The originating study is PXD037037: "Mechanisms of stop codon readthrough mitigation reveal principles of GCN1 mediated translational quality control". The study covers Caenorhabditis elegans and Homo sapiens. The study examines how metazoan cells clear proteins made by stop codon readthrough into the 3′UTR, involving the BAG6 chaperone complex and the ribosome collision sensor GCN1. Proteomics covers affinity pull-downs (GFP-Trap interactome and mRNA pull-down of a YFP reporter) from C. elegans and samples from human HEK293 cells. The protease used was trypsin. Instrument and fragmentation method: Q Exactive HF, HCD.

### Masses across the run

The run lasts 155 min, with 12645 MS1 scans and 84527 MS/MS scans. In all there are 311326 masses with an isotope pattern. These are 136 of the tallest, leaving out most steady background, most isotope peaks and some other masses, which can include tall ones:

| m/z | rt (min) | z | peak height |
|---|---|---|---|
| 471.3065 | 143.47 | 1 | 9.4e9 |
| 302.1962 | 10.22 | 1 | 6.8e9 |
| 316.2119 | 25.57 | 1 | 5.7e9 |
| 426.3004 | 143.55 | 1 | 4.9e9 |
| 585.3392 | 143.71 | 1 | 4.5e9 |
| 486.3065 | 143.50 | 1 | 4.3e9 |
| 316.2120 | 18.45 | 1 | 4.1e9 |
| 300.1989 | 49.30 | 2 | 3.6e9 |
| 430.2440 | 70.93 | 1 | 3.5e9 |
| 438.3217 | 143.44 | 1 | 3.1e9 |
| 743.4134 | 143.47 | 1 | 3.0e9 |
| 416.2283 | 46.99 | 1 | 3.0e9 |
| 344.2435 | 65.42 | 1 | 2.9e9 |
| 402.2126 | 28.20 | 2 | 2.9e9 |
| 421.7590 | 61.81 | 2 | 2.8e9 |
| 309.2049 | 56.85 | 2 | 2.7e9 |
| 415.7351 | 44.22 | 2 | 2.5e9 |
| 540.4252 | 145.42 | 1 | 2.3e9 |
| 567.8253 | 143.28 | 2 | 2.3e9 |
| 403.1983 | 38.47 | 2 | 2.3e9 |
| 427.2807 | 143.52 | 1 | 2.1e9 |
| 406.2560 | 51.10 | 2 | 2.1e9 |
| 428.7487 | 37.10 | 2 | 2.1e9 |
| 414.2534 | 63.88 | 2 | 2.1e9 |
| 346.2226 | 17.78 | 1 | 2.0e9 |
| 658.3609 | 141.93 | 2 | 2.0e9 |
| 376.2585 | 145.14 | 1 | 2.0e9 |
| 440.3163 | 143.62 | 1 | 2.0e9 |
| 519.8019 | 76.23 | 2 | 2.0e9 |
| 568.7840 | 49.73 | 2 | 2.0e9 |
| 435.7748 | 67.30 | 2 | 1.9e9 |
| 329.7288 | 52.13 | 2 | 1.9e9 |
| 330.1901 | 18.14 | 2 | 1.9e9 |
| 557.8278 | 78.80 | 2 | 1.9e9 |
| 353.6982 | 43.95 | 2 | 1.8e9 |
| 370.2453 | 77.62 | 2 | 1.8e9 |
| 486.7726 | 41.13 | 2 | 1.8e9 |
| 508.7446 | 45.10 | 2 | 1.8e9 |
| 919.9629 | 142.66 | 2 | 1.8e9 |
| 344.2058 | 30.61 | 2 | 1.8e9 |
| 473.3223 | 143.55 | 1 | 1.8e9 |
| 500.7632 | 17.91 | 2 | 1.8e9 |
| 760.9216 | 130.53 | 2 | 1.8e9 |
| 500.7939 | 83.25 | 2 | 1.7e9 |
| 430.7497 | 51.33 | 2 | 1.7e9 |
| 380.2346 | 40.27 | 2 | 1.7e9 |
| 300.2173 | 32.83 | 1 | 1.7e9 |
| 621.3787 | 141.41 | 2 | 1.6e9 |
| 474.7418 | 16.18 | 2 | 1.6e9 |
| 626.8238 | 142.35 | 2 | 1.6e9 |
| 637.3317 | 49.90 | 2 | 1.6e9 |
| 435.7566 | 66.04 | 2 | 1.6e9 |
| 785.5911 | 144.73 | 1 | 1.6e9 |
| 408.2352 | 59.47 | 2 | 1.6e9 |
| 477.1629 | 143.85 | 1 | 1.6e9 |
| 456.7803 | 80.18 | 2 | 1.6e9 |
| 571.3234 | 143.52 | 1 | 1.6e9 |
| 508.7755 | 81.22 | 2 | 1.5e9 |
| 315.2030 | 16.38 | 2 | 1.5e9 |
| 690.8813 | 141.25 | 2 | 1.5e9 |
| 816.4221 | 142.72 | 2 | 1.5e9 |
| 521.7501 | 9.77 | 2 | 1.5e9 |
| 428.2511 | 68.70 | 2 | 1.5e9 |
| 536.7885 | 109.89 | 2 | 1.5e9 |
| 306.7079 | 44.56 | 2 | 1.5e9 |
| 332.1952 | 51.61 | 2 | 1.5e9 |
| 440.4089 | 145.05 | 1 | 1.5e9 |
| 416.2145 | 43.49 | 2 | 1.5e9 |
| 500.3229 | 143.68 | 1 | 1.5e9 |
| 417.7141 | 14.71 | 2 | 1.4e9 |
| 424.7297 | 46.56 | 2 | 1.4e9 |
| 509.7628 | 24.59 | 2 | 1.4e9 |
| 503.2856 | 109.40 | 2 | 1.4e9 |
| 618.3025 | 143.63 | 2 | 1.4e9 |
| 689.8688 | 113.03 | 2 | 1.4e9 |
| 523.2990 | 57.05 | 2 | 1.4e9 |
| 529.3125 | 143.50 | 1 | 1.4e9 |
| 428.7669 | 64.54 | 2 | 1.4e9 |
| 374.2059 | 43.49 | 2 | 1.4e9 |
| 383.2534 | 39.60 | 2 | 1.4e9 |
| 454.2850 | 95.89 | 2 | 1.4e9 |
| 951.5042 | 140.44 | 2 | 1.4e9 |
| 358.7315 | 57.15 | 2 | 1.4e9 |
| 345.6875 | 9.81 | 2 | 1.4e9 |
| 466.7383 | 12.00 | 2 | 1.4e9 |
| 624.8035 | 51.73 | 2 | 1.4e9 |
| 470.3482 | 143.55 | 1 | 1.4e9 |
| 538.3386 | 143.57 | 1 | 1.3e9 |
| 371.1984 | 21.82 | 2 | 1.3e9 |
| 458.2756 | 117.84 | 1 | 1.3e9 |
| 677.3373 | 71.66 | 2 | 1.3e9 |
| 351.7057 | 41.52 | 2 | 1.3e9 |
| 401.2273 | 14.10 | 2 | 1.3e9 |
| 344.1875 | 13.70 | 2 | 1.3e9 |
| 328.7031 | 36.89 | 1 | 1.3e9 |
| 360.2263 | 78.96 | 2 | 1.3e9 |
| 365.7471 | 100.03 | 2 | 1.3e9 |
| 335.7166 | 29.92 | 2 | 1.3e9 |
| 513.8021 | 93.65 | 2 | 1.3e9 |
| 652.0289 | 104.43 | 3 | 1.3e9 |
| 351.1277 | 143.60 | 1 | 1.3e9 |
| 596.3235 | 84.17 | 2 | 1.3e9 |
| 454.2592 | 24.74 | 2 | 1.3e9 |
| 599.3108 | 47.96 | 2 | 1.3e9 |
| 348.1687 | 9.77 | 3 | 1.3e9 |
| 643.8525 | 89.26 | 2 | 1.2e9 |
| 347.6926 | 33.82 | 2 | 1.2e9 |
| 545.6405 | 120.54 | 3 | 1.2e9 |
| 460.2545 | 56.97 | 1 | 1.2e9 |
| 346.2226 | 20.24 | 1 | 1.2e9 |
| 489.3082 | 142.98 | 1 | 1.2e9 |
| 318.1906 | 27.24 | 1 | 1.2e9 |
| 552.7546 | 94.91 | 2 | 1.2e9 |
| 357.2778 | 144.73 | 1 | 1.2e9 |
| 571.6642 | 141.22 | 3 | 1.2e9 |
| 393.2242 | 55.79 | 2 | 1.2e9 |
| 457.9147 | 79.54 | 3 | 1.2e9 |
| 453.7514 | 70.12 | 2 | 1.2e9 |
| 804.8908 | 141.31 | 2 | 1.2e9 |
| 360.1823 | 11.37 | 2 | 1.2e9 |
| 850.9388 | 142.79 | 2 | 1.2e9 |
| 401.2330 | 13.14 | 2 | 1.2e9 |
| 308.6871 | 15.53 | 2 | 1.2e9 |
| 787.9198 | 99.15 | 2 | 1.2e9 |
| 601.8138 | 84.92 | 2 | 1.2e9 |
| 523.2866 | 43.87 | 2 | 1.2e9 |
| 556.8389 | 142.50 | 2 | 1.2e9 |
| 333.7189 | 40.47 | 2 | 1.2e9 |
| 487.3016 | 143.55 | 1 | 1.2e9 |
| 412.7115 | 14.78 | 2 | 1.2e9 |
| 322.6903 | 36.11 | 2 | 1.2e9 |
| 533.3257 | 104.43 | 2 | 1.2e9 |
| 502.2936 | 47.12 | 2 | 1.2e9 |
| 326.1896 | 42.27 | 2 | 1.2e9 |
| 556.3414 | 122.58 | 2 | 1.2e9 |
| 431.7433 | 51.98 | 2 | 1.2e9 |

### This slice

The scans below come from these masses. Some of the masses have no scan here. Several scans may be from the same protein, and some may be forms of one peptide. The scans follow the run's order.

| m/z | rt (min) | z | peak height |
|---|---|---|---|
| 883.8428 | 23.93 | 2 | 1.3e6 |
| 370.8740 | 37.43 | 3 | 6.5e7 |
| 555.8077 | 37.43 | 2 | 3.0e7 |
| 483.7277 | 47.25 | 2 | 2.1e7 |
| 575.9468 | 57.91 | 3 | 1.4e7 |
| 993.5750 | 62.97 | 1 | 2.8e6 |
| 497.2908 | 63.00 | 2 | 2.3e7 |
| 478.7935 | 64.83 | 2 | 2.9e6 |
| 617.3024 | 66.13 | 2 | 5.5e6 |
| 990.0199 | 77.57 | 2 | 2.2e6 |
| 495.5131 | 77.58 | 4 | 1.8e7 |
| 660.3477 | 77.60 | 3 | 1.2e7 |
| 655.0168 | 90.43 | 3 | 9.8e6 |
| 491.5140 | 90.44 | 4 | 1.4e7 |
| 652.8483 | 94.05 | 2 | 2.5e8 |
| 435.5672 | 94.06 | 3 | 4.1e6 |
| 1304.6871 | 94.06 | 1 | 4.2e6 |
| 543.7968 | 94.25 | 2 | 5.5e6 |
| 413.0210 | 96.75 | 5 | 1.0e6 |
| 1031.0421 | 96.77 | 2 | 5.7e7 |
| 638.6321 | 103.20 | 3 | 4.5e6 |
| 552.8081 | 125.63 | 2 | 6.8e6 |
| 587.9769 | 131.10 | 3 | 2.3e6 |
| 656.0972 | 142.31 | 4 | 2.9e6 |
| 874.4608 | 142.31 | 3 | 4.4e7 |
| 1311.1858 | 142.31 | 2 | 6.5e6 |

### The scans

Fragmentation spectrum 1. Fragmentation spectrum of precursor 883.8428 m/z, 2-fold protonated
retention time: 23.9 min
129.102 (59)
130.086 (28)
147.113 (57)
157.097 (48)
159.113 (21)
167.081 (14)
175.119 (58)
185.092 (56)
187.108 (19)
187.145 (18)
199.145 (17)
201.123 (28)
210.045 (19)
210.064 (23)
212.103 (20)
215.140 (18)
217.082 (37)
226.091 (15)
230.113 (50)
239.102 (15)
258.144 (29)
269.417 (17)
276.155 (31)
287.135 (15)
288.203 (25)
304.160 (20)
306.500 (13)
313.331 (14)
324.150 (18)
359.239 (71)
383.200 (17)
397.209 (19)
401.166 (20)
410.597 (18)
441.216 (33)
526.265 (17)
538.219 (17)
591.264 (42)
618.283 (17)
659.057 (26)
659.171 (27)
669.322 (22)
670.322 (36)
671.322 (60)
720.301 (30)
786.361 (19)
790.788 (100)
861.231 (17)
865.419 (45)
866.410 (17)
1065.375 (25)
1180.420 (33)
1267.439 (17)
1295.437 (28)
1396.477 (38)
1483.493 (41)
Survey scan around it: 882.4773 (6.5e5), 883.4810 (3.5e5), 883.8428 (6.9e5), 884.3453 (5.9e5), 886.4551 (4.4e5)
Candidates, best first:
1. VSPSTDDDDDEGEEEK (firm, 99%)
Protein: Ceramide synthase hyl-1 (hyl-1, G5ED45)
Ions assigned: 790.788: y_14++; 129.102: y_1-H2O; 147.113: y_1; 591.264: y_5; 1483.493: y_13; 1396.477: y_12; 1180.420: y_10; 276.155: y_2; 720.301: y_6; 258.144: y_2-H2O; 130.086: y_1-NH3; 1295.437: y_11; 1065.375: y_9; 159.113: a_2; 401.166: PSTD internal; 187.108: b_2

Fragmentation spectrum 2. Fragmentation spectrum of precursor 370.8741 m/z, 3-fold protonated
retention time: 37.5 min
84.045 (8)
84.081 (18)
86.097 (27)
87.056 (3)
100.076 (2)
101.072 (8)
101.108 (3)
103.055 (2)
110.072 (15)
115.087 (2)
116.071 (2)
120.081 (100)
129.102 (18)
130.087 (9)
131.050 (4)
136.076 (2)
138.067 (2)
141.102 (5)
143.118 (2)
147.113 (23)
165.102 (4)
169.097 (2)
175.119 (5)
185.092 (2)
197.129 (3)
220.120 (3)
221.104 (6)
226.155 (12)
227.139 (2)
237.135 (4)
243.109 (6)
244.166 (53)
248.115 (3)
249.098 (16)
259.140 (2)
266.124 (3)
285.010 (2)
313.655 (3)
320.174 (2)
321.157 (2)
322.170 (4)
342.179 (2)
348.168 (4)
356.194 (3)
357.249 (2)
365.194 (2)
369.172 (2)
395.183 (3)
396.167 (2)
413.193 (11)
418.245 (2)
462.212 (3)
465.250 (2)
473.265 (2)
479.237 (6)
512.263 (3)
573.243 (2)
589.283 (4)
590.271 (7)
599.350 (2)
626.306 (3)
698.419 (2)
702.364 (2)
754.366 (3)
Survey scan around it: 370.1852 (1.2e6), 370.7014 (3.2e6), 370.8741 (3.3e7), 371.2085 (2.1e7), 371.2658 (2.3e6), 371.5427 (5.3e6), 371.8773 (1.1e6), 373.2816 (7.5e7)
Candidates, best first:
1. FQHVNQIPK (firm, 99%)
Protein: Mitochondrial import inner membrane translocase subunit Tim21 (CELE_F32A11.1, O62198)
Ions assigned: 120.081: immonium F; 244.166: y_2; 86.097: immonium L/I; 147.113: y_1; 84.081: immonium K-NH3; 129.102: y_1-H2O; 110.072: immonium H; 226.155: y_2-H2O; 413.193: b_3; 130.087: y_1-NH3; 101.072: immonium Q; 84.045: immonium Q-NH3; 479.237: QHVN internal; 243.109: NQ internal; 237.135: HV internal; 512.263: b_4; 626.306: b_5; 313.655: b_5++; 101.108: immonium K; 754.366: b_6; 87.056: immonium N; 266.124: QH internal; 395.183: b_3-H2O; 356.194: NQI internal; 342.179: VNQ internal; 599.350: y_5; 698.419: y_6; 357.249: y_3; 365.194: parent-NH3+++; 418.245: y_7++; 227.139: y_2-NH3; 396.167: b_3-NH3; 369.172: b_6-NH3++

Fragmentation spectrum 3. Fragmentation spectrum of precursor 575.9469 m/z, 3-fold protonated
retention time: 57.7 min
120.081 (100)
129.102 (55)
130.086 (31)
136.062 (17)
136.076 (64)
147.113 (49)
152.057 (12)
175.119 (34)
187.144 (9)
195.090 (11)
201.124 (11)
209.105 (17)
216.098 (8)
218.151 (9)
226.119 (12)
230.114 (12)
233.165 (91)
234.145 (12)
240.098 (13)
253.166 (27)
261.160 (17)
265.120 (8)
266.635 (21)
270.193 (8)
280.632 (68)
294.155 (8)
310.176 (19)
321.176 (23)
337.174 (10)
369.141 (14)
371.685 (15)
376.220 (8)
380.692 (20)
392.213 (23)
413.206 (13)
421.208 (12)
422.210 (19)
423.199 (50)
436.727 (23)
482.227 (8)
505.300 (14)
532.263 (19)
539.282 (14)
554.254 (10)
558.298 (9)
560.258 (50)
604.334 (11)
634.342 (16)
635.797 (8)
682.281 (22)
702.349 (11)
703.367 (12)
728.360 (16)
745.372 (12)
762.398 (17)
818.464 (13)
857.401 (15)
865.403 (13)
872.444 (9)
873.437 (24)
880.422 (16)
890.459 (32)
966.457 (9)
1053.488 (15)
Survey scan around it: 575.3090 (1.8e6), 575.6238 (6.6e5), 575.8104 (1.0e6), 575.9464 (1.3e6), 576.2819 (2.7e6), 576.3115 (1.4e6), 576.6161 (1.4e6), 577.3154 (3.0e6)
Candidates, best first:
1. HGVEHLSTYYTQYK (firm, 99%)
Protein: Large ribosomal subunit protein eL21 (rpl-21, P34334)
Ions assigned: 280.632: b_5++; 136.076: immonium Y; 129.102: y_1-H2O; 423.199: b_4; 560.258: b_5; 147.113: y_1; 130.086: y_1-NH3; 380.692: b_7++; 422.210: b_8-H2O++; 310.176: y_2; 532.263: a_5; 1053.488: y_8; 371.685: b_7-H2O++; 539.282: y_4; 865.403: y_6; 421.208: y_3-NH3; 702.349: y_5; 195.090: b_2; 337.174: b_6++; 966.457: y_7; 635.797: b_11-H2O++; 294.155: b_3

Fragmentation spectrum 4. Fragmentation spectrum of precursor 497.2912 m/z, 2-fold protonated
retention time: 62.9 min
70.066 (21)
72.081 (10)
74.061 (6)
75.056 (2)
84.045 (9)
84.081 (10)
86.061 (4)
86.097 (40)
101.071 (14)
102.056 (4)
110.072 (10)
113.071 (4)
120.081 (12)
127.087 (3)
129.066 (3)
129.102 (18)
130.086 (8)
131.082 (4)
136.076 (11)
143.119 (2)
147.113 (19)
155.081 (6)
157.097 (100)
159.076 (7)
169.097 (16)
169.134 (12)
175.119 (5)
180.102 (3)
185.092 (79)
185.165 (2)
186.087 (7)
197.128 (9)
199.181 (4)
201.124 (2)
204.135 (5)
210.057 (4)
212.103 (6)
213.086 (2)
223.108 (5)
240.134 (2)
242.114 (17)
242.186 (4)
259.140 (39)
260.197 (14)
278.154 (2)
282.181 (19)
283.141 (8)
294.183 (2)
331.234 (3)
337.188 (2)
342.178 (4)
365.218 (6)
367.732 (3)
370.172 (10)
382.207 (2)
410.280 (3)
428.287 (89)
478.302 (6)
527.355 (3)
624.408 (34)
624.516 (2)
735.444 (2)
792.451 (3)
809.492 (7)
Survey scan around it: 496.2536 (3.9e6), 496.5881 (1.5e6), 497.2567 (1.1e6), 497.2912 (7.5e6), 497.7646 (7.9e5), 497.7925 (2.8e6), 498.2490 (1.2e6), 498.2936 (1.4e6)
Candidates, best first:
1. (+26)-SAGQPVPALK (good, 85%)
Protein: Large ribosomal subunit protein eL21 (rpl-21, P34334)
Ions assigned: 157.097: a_2; 428.287: y_4; 185.092: b_2; 86.097: immonium L/I; 624.408: y_6; 70.066: immonium P; 147.113: y_1; 282.181: PAL internal; 129.102: y_1-H2O; 242.114: b_3; 169.097: PA internal; 101.071: immonium Q; 260.197: y_2; 169.134: PV-CO internal; 72.081: immonium V; 370.172: b_4; 84.081: immonium K-NH3; 84.045: immonium Q-NH3; 197.128: PV internal; 130.086: y_1-NH3; 283.141: GQP internal; 809.492: y_8; 186.087: GQ internal; 478.302: PVPAL internal; 365.218: PVPA internal; 242.186: y_2-H2O; 86.061: a_1; 342.178: a_4; 331.234: y_3; 527.355: y_5; 129.066: AG internal; 410.280: y_4-H2O; 382.207: GQPV internal; 735.444: y_7-NH3; 294.183: PVP internal

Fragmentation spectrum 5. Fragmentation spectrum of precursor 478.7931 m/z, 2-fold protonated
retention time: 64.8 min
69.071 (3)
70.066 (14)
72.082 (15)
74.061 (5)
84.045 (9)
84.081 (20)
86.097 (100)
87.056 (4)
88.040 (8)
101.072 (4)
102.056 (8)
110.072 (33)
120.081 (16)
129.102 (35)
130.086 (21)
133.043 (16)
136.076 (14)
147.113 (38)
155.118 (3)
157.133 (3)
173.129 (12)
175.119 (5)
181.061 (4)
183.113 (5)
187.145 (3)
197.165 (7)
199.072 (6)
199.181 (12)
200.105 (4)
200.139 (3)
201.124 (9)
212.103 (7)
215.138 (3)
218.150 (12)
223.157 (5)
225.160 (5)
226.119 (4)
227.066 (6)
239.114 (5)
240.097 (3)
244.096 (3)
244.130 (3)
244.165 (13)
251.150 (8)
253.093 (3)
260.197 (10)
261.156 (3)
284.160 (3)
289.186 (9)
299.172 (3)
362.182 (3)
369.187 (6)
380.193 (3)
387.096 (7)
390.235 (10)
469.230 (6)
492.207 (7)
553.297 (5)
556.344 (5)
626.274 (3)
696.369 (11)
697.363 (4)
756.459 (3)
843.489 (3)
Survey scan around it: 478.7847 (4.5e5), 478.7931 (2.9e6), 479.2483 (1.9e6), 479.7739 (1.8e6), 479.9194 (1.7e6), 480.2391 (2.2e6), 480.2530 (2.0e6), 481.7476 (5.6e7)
Candidates, best first:
1. ISTVAQLPK (good, 85%)
Protein: Domain of unknown function WSN domain-containing protein (CELE_Y116A8C.33, Q9U2S0)
Ions assigned: 86.097: immonium L/I; 147.113: y_1; 129.102: y_1-H2O; 130.086: y_1-NH3; 84.081: immonium K-NH3; 72.082: immonium V; 70.066: immonium P; 244.165: y_2; 173.129: a_2; 201.124: b_2; 84.045: immonium Q-NH3; 183.113: b_2-H2O; 556.344: y_5; 74.061: immonium T; 101.072: immonium Q; 299.172: VAQ internal; 843.489: y_8; 284.160: b_3-H2O; 756.459: y_7

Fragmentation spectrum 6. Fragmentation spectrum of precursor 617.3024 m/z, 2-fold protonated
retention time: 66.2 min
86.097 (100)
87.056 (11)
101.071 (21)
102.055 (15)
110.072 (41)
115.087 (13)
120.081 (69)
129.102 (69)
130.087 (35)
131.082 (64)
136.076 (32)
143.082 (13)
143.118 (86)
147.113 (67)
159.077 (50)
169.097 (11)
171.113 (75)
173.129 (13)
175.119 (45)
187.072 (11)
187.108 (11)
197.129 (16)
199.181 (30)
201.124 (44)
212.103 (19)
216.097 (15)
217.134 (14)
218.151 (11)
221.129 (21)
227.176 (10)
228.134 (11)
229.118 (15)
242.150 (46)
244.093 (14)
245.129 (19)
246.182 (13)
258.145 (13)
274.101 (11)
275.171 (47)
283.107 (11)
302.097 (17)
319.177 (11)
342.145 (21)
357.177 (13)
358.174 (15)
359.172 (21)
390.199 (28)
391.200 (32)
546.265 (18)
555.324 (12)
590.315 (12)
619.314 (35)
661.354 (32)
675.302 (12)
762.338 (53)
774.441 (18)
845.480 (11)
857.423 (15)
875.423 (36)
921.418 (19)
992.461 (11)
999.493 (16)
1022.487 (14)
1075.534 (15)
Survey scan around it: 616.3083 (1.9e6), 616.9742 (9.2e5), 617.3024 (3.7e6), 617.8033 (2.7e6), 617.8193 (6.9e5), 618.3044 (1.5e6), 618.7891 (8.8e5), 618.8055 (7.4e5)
Candidates, best first:
1. SADDALANSLEK (firm, 98%)
Protein: MATH domain-containing protein (CELE_ZC204.12, P91544)
Ions assigned: 86.097: immonium L/I; 129.102: y_1-H2O; 147.113: y_1; 131.082: a_2; 159.077: b_2; 130.087: y_1-NH3; 661.354: y_6; 774.441: y_7; 302.097: ADD internal; 1075.534: y_10; 102.055: immonium E; 258.145: y_2-H2O; 590.315: y_5; 845.480: y_8; 274.101: b_3; 87.056: immonium N

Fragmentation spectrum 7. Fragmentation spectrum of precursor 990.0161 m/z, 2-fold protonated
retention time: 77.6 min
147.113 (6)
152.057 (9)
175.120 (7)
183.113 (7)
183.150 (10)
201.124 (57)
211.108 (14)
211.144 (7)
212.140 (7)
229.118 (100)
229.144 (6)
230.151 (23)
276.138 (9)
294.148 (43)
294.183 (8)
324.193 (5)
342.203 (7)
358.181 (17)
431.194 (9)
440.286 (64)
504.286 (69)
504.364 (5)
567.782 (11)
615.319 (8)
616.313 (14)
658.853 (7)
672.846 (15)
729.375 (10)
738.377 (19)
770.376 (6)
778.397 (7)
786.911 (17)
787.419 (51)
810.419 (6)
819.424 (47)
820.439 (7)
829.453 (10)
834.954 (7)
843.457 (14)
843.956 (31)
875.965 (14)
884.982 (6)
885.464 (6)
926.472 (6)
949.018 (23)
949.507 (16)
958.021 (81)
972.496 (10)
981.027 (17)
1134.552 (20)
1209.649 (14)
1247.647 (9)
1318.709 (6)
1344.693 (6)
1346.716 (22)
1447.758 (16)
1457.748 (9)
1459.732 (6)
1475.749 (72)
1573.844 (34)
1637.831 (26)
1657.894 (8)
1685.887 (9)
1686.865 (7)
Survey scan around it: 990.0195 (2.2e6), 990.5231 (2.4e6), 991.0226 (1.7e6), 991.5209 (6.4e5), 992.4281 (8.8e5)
Candidates, best first:
1. EVLPSGELRVEHEPIM(ox)K (firm, 99%)
Protein: Mitochondrial import inner membrane translocase subunit Tim21 (CELE_F32A11.1, O62198)
Ions assigned: 229.118: b_2; 958.021: parent-CH4SO++; 1475.749: b_13; 504.286: y_4; 440.286: y_4-CH4SO; 201.124: a_2; 787.419: y_14-CH4SO++; 819.424: y_14++; 294.148: y_2; 1573.844: y_14-CH4SO; 1637.831: y_14; 230.151: y_2-CH4SO; 1346.716: b_12; 738.377: b_13++; 358.181: PIM(ox) internal; 786.911: b_14++; 1447.758: a_13; 1209.649: b_11; 211.108: b_2-H2O; 875.965: y_15++; 729.375: b_13-H2O++; 183.150: LP-CO internal; 1457.748: b_13-H2O; 276.138: y_2-H2O; 1685.887: b_15; 615.319: y_5-H2O; 1657.894: a_15; 211.144: LP internal; 342.203: b_3; 778.397: b_14-NH3++; 147.113: y_1; 810.419: y_14-H2O++; 1318.709: a_12; 324.193: b_3-H2O

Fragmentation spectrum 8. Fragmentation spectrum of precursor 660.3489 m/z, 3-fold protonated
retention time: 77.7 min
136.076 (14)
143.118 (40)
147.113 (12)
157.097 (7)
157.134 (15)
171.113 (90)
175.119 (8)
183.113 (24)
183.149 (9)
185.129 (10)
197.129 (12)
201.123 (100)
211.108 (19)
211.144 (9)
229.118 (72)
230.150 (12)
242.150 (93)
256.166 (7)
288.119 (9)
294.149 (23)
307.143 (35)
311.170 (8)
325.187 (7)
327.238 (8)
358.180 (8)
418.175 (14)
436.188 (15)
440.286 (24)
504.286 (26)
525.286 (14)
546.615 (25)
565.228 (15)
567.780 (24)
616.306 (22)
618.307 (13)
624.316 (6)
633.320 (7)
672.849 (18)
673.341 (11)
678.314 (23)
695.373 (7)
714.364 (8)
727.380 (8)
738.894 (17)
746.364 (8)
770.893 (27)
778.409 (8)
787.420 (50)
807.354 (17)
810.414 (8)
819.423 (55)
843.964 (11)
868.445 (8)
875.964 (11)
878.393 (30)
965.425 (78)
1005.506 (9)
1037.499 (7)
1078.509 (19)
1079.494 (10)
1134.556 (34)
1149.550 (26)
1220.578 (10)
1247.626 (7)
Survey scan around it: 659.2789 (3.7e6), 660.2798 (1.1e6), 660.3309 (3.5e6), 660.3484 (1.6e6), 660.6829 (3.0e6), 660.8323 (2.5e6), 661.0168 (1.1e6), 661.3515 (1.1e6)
Same neutral mass as scan 7, in a different charge state and at about the same time. Recurring here: that scan's b_2, y_1, y_2, y_4, y_14++ and y_15++.
Candidates, best first:
1. EVLPSGELRVEHEPIM(ox)K (firm, 99%)
Protein: Mitochondrial import inner membrane translocase subunit Tim21 (CELE_F32A11.1, O62198)
Ions assigned: 201.123: a_2; 229.118: b_2; 819.423: y_14++; 787.420: y_14-CH4SO++; 770.893: y_13++; 504.286: y_4; 546.615: y_14+++; 440.286: y_4-CH4SO; 294.149: y_2; 616.306: y_5-NH3; 211.108: b_2-H2O; 738.894: y_13-CH4SO++; 230.150: y_2-CH4SO; 147.113: y_1; 843.964: y_15-CH4SO++; 875.964: y_15++; 810.414: y_14-H2O++; 358.180: PIM(ox) internal; 727.380: y_12++
Likely interfering peptide: VAALSAELEEC(cam)K (2+, m/z 660.33): 171.113: b_2; 242.150: b_3; 307.143: y_2; 436.188: y_3; 565.228: y_4; 678.314: y_5; 807.354: y_6; 878.393: y_7; 965.425: y_8; 1078.509: y_9; 1149.550: y_10; 1220.578: y_11

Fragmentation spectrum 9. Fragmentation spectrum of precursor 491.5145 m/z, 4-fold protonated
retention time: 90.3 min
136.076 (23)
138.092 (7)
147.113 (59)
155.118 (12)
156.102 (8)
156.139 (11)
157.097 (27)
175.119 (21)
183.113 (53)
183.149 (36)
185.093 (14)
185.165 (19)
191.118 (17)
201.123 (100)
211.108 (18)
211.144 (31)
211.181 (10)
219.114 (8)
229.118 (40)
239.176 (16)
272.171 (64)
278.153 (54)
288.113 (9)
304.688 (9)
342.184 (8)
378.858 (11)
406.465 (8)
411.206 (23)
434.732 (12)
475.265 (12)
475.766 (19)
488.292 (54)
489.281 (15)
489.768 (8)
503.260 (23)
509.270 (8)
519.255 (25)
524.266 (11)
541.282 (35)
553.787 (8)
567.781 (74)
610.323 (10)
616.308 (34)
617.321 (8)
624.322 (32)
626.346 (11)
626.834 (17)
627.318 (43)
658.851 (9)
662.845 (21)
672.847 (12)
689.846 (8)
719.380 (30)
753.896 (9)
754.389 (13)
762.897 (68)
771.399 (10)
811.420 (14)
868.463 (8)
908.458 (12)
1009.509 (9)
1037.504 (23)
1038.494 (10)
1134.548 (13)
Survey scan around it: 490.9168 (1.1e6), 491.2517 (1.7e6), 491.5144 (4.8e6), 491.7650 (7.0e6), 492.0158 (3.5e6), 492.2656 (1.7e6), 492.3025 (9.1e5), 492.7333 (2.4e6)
Against scan 7, the neutral mass is about 15.99 Da lighter. The peaks in common include that scan's b_2 and y_1. Shifted by that mass, divided by the ion's charge: scan 7's y_2 to 278.153, y_4 to 488.292, y_14++ to 811.420.
Candidates, best first:
1. EVLPSGELRVEHEPIMK (firm, 99%)
Protein: Mitochondrial import inner membrane translocase subunit Tim21 (CELE_F32A11.1, O62198)
Ions assigned: 201.123: a_2; 762.897: y_13++; 147.113: y_1; 278.153: y_2; 488.292: y_4; 229.118: b_2; 541.282: y_14+++; 719.380: y_12++; 211.108: b_2-H2O; 811.420: y_14++; 754.389: y_6; 626.346: y_10++; 753.896: y_13-H2O++; 342.184: PIM internal

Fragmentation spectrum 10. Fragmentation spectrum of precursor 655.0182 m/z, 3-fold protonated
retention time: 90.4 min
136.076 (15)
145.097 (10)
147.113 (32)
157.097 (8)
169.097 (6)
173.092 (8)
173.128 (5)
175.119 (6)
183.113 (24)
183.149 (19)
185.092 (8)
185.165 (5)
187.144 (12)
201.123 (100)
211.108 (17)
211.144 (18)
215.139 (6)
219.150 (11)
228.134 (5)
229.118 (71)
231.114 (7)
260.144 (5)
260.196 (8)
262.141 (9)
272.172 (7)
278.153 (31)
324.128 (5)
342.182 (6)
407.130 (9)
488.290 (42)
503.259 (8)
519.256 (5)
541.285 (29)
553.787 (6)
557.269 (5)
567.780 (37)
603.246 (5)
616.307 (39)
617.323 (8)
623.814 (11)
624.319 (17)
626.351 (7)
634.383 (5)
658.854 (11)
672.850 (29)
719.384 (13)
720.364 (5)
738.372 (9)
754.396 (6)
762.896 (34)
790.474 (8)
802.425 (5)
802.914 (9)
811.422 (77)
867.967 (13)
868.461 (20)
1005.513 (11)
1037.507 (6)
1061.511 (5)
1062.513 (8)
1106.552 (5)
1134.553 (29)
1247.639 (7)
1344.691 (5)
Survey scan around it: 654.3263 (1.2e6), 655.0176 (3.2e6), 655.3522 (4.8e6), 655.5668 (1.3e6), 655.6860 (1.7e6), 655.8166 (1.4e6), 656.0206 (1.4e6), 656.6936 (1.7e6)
The same neutral mass as scan 9, at another charge and at about the same time. The peaks in common include that scan's y_2, y_4, y_6, y_10++, y_12++, y_13++, y_14++ and y_14+++.
Candidates, best first:
1. EVLPSGELRVEHEPIMK (firm, 99%)
Protein: Mitochondrial import inner membrane translocase subunit Tim21 (CELE_F32A11.1, O62198)
Ions assigned: 201.123: a_2; 811.422: y_14++; 229.118: b_2; 488.290: y_4; 762.896: y_13++; 147.113: y_1; 278.153: y_2; 541.285: y_14+++; 868.461: y_15++ iso1; 183.149: LP-CO internal; 211.144: LP internal; 211.108: b_2-H2O; 719.384: y_12++; 867.967: y_15++; 738.372: b_13++; 802.914: y_14-NH3++; 185.092: PS internal; 157.097: PS-CO internal; 626.351: y_10++; 754.396: y_6; 342.182: PIM internal; 260.144: y_2-H2O; 802.425: y_14-H2O++

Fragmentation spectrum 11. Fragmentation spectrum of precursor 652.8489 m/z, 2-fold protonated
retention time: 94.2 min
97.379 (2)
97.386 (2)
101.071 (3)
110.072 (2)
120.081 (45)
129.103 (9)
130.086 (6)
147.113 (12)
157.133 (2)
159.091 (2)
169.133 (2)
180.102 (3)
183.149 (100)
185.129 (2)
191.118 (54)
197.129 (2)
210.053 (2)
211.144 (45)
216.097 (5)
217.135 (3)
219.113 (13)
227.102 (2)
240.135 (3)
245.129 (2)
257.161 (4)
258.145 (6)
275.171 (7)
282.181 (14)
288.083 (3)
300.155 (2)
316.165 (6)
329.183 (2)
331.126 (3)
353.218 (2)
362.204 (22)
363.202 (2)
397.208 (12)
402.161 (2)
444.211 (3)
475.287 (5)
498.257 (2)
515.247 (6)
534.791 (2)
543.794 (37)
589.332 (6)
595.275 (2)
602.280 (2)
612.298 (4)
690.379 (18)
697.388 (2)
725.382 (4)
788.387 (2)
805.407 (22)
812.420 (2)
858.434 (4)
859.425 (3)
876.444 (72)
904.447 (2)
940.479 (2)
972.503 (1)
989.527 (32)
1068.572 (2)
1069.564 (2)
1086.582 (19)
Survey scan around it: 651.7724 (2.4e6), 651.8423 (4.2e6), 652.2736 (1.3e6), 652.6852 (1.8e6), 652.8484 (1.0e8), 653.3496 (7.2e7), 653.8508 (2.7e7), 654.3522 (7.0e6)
Candidates, best first:
1. AFPLADTNLSQK (firm, 99%)
Protein: Small nuclear ribonucleoprotein associated homolog 13 (snu-13, Q21568)
Ions assigned: 183.149: PL-CO internal; 876.444: y_8; 191.118: a_2; 120.081: immonium F; 211.144: PL internal; 543.794: y_10++; 989.527: y_9; 362.204: y_3; 805.407: y_7; 1086.582: y_10; 690.379: y_6; 282.181: PLA internal; 219.113: b_2; 397.208: PLAD internal; 147.113: y_1; 129.103: y_1-H2O; 275.171: y_2; 589.332: y_5; 258.145: y_2-NH3; 316.165: b_3; 130.086: y_1-NH3; 475.287: y_4; 216.097: TN internal; 612.298: PLADTN internal; 858.434: y_8-H2O; 257.161: y_2-H2O; 101.071: immonium Q; 331.126: DTN internal; 444.211: DTNL internal; 217.135: FP-CO internal; 329.183: TNL internal; 534.791: y_10-H2O++; 402.161: ADTN internal; 157.133: LA-CO internal; 185.129: LA internal; 1068.572: y_10-H2O; 300.155: LAD internal; 788.387: y_7-NH3; 498.257: PLADT internal; 245.129: FP internal; 972.503: y_9-NH3

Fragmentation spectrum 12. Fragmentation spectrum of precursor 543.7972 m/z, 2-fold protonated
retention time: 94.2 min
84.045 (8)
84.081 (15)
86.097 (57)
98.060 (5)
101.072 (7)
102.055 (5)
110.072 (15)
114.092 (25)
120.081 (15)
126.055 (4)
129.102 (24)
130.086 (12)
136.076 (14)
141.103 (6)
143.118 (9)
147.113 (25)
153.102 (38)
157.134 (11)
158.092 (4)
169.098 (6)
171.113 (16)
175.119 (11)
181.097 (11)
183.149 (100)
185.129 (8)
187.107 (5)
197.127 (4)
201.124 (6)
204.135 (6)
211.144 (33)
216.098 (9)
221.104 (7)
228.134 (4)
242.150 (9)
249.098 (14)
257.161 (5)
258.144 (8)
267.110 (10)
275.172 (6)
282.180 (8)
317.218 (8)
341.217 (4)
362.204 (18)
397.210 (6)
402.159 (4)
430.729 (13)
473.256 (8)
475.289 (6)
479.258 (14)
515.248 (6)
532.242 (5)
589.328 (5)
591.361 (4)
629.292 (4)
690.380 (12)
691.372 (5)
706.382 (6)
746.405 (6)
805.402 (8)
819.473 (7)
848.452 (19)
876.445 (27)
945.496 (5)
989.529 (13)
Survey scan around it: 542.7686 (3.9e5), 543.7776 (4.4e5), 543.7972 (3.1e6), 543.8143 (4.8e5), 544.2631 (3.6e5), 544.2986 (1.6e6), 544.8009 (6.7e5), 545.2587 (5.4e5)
Compared with scan 11, this peptide measures about 218.10 Da lighter. Recurring here: that scan's y_2, y_3, y_4, y_5, y_6, y_7, y_8 and y_9.
Candidates, best first:
1. PLADTNLSQK (good, 90%)
Protein: Small nuclear ribonucleoprotein associated homolog 13 (snu-13, Q21568)
Ions assigned: 183.149: a_2; 86.097: immonium L/I; 211.144: b_2; 876.445: y_8; 147.113: y_1; 129.102: y_1-H2O; 362.204: y_3; 84.081: immonium K-NH3; 989.529: y_9; 130.086: y_1-NH3; 690.380: y_6; 157.134: LA-CO internal; 216.098: TN internal; 258.144: y_2-NH3; 282.180: b_3; 84.045: immonium Q-NH3; 185.129: LA internal; 805.402: y_7; 101.072: immonium Q; 275.172: y_2; 475.289: y_4; 397.210: b_4; 201.124: LS internal; 257.161: y_2-H2O; 589.328: y_5; 228.134: NL internal

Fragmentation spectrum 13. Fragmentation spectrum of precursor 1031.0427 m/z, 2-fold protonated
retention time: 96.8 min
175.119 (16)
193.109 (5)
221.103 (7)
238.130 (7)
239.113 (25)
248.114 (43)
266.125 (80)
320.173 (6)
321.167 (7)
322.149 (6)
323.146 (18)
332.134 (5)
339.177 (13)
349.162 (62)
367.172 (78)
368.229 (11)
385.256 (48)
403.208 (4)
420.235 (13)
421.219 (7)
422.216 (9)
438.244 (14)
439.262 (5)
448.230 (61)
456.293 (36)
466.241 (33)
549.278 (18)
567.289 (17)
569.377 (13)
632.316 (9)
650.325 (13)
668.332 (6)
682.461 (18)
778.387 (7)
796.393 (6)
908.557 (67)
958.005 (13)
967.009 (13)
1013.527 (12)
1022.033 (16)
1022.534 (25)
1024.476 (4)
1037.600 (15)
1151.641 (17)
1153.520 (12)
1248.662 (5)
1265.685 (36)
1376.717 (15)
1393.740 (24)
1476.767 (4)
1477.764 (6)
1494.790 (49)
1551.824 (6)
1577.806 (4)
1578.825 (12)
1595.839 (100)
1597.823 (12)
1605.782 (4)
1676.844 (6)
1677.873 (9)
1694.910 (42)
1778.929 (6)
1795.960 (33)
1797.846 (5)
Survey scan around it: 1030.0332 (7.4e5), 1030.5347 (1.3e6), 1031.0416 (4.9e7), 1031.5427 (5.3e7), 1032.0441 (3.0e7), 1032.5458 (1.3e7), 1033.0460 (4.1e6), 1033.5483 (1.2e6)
Candidates, best first:
1. GAHTVTTQNNEPELLAPLR (firm, 99%)
Protein: Large ribosomal subunit protein eL21 (rpl-21, P34334)
Ions assigned: 1595.839: y_14; 266.125: b_3; 367.172: b_4; 908.557: y_8; 349.162: b_4-H2O; 448.230: b_5-H2O; 1494.790: y_13; 385.256: y_3; 248.114: b_3-H2O; 1694.910: y_15; 456.293: y_4; 1265.685: y_11; 1795.960: y_16; 466.241: b_5; 239.113: HT internal; 1022.534: parent-NH3++; 1393.740: y_12; 549.278: b_6-H2O; 682.461: y_6; 1151.641: y_10; 567.289: b_6; 1022.033: parent-H2O++; 175.119: y_1; 1376.717: y_12-NH3; 1037.600: y_9; 438.244: a_5; 569.377: y_5; 958.005: y_17-H2O++; 650.325: b_7-H2O; 339.177: a_4; 967.009: y_17++; 1153.520: b_11; 1578.825: y_14-NH3; 368.229: y_3-NH3; 1677.873: y_15-NH3; 778.387: b_8-H2O; 221.103: HT-H2O internal; 238.130: a_3; 1778.929: y_16-NH3; 796.393: b_8; 668.332: b_7; 1477.764: y_13-NH3; 1248.662: y_11-NH3; 439.262: y_4-NH3; 1024.476: b_10; 1476.767: y_13-H2O; 1605.782: b_15

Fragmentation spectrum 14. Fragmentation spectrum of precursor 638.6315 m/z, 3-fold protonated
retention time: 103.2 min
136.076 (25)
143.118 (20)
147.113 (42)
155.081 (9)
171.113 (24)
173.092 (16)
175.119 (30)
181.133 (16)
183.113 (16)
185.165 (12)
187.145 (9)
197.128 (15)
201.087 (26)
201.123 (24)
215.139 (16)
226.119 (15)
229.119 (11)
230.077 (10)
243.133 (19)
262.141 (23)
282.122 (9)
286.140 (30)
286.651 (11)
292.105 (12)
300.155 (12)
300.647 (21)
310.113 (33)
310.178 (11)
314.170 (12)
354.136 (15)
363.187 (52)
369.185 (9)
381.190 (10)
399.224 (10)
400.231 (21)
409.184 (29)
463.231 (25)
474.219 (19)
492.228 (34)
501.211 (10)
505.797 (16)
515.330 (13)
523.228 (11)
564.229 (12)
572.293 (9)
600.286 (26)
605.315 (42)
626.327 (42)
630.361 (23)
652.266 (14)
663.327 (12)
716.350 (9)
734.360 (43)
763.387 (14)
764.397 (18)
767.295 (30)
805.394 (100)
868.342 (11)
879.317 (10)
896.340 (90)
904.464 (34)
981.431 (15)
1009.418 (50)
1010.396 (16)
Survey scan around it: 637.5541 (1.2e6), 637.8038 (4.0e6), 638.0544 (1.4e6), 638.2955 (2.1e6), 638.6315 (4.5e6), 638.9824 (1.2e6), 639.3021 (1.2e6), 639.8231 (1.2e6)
Candidates, best first:
1. GDHVNEDELVAEIETDK at M+1 (firm, 99%)
Protein: Dihydrolipoyllysine-residue succinyltransferase component of 2-oxoglutarate dehydrogenase complex, mitochondrial (dlst-1, O45148)
Ions assigned: 805.394: y_7; 896.340: b_8; 363.187: y_3; 1009.418: b_9; 734.360: y_6; 147.113: y_1; 605.315: y_5; 904.464: y_8; 492.228: y_4; 310.113: b_3; 767.295: b_7; 409.184: b_4; 201.087: AE internal; 171.113: VA internal; 262.141: y_2; 143.118: VA-CO internal; 474.219: y_4-H2O; 243.133: EL internal; 173.092: y_3-H2O++; 215.139: EL-CO internal; 981.431: a_9; 652.266: b_6; 300.155: VAE internal; 292.105: b_3-H2O; 314.170: AEI internal; 868.342: a_8; 523.228: b_5; 381.190: a_4; 879.317: b_8-NH3; 716.350: y_6-H2O; 282.122: a_3

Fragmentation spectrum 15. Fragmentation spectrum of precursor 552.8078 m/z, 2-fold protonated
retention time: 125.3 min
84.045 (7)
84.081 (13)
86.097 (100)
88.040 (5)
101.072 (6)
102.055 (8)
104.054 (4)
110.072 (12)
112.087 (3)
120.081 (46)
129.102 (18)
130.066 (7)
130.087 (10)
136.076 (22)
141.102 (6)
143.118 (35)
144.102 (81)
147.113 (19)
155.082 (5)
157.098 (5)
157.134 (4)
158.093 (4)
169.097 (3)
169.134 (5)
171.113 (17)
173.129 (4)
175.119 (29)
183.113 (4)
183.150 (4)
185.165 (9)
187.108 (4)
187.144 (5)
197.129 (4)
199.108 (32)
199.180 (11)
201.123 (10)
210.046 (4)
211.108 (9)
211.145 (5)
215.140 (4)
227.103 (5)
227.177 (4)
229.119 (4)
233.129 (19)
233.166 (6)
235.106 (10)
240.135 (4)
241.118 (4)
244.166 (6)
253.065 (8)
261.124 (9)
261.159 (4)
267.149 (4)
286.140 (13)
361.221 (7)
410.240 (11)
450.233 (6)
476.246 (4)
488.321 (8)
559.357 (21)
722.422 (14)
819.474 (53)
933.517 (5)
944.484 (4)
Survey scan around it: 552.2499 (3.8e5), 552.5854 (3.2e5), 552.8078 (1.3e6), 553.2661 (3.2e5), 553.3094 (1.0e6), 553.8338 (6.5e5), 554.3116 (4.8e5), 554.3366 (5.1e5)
Candidates, best first: no reliable match

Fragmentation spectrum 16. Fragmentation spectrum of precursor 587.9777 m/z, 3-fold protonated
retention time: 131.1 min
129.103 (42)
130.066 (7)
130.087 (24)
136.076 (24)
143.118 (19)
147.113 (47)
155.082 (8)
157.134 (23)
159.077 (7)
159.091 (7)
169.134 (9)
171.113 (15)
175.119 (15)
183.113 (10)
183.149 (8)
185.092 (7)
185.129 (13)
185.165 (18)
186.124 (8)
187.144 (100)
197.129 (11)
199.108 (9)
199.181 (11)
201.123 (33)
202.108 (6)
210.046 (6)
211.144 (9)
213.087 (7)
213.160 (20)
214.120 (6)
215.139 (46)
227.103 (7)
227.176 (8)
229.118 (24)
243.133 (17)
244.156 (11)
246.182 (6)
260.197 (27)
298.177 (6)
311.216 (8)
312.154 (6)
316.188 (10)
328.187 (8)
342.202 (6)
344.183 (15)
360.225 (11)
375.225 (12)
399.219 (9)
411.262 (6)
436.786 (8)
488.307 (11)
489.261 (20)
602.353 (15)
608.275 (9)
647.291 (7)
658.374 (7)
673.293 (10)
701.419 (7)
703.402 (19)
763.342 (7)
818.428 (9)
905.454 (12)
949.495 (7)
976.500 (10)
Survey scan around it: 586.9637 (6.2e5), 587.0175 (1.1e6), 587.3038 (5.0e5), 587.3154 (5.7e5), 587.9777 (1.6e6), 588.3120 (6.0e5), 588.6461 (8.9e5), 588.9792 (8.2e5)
Candidates, best first:
1. TITLEVEASDTIENVK (firm, 99%)
Protein: Ubiquitin-ribosomal protein eL40 fusion protein (ubq-2, P49632) (or a close relative)
Ions assigned: 187.144: a_2; 147.113: y_1; 215.139: b_2; 129.103: y_1-H2O; 130.087: y_1-NH3; 489.261: y_4; 703.402: y_6; 344.183: TLE internal; 602.353: y_5; 905.454: y_8; 197.129: b_2-H2O; 360.225: y_3; 976.500: y_9; 316.188: b_3; 818.428: y_7; 246.182: y_2; 298.177: b_3-H2O; 342.202: LEV internal; 411.262: b_4-H2O

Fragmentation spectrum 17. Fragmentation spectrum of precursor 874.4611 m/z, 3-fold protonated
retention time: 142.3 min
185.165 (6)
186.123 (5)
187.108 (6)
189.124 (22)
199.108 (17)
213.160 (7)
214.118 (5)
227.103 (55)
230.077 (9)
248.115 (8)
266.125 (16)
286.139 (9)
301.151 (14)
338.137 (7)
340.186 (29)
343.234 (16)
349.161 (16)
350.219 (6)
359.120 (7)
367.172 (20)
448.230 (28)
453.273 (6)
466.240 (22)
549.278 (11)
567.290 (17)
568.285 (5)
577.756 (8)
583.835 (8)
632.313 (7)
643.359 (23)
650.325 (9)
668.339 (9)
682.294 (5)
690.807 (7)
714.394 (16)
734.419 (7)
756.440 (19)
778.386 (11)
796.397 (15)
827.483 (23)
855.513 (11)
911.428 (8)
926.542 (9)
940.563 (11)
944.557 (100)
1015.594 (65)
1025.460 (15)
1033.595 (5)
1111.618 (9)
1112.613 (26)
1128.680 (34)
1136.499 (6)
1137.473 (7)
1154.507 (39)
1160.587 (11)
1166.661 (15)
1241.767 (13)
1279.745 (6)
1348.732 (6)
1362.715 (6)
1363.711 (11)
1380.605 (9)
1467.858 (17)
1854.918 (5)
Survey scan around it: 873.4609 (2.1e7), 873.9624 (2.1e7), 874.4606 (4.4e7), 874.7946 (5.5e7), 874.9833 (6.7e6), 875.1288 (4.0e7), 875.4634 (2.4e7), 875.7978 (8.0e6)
Against scan 13, this peptide measures about 560.29 Da heavier. Recurring here: scan 13's b_3, b_4, b_5, b_6, b_7 and b_8.
Candidates, best first:
1. GAHTVTTQN(deam)NEPELLAPLRFEIVA (good, 90%)
2. GAHTVTTQNN(deam)EPELLAPLRFEIVA (speculative, 10%)
Too few site-determining ions to place the modification firmly.
Protein: Large ribosomal subunit protein eL21 (rpl-21, P34334)
Ions assigned under the best match: 944.557: y_8; 1015.594: y_9; 227.103: EP internal; 1154.507: b_11; 1128.680: y_10; 340.186: PEL internal; 448.230: b_5-H2O; 643.359: PLRFE internal; 466.240: b_5; 189.124: y_2; 367.172: b_4; 756.440: PLRFEI internal; 199.108: EP-CO internal; 567.290: b_6; 1467.858: y_13; 349.161: b_4-H2O; 266.125: b_3; 796.397: b_8; 1025.460: b_10; 1241.767: y_11; 778.386: b_8-H2O; 1160.587: b_21++; 549.278: b_6-H2O; 926.542: y_8-H2O; 650.325: b_7-H2O; 230.077: N(deam)N internal; 668.339: b_7; 1380.605: b_13; 248.115: b_3-H2O; 911.428: b_9; 577.756: b_11++; 359.120: N(deam)NE internal; 213.160: IV internal; 1137.473: b_11-NH3; 690.807: b_13++; 734.419: y_6; 1136.499: b_11-H2O; 453.273: PELL internal; 185.165: IV-CO internal; 682.294: b_13-NH3++

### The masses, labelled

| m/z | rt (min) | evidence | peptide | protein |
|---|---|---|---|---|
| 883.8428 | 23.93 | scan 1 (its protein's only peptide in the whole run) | VSPSTDDDDDEGEEEK | hyl-1 (rests on one peptide) |
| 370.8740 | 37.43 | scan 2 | FQHVNQIPK | Mitochondrial import inner membrane translocase subunit Tim21 (O62198) |
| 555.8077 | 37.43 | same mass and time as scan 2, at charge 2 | FQHVNQIPK | Mitochondrial import inner membrane translocase subunit Tim21 (O62198) |
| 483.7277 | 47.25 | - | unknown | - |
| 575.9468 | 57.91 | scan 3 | HGVEHLSTYYTQYK | rpl-21 |
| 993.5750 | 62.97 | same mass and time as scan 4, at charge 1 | (+26)-SAGQPVPALK | rpl-21 |
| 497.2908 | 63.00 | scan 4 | (+26)-SAGQPVPALK | rpl-21 |
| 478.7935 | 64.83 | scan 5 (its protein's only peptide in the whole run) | ISTVAQLPK | Domain of unknown function WSN domain-containing protein (Q9U2S0) (rests on one peptide) |
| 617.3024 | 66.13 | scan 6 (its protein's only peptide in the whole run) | SADDALANSLEK | MATH domain-containing protein (P91544) (rests on one peptide) |
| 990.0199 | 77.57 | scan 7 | EVLPSGELRVEHEPIM(ox)K | Mitochondrial import inner membrane translocase subunit Tim21 (O62198) |
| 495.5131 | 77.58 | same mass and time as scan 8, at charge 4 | EVLPSGELRVEHEPIM(ox)K | Mitochondrial import inner membrane translocase subunit Tim21 (O62198) |
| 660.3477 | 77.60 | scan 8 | EVLPSGELRVEHEPIM(ox)K | Mitochondrial import inner membrane translocase subunit Tim21 (O62198) |
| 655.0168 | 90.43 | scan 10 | EVLPSGELRVEHEPIMK | Mitochondrial import inner membrane translocase subunit Tim21 (O62198) |
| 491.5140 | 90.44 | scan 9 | EVLPSGELRVEHEPIMK | Mitochondrial import inner membrane translocase subunit Tim21 (O62198) |
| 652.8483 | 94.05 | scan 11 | AFPLADTNLSQK | snu-13 |
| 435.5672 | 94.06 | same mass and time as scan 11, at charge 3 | AFPLADTNLSQK | snu-13 |
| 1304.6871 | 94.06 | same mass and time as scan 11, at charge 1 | AFPLADTNLSQK | snu-13 |
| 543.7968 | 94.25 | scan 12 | PLADTNLSQK | snu-13 |
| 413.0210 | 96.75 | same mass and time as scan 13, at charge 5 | GAHTVTTQNNEPELLAPLR | rpl-21 |
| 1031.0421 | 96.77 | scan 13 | GAHTVTTQNNEPELLAPLR | rpl-21 |
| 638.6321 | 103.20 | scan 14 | GDHVNEDELVAEIETDK at M+1 | dlst-1 |
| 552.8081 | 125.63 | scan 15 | unknown | - |
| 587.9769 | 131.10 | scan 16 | TITLEVEASDTIENVK | ubq-2 (or a close relative) |
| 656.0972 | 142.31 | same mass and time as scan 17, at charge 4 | GAHTVTTQN(deam)NEPELLAPLRFEIVA (site uncertain) | rpl-21 |
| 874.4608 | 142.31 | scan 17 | GAHTVTTQN(deam)NEPELLAPLRFEIVA (site uncertain) | rpl-21 |
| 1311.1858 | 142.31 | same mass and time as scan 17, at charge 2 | GAHTVTTQN(deam)NEPELLAPLRFEIVA (site uncertain) | rpl-21 |

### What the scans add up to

- Scans 2, 7, 8, 9 and 10: 2 peptides of Mitochondrial import inner membrane translocase subunit Tim21 (CELE_F32A11.1, O62198). These scans cover residues 66-74 and 89-105 of its 319 residues.
- Scans 3, 4, 13 and 17: 4 peptides of Large ribosomal subunit protein eL21 (rpl-21, P34334). These scans cover residues 22-35, 121-130 and 138-161 of its 161 residues.
- Scans 11 and 12: 2 peptides of Small nuclear ribonucleoprotein associated homolog 13 (snu-13, Q21568). These scans cover residues 10-21 of its 128 residues.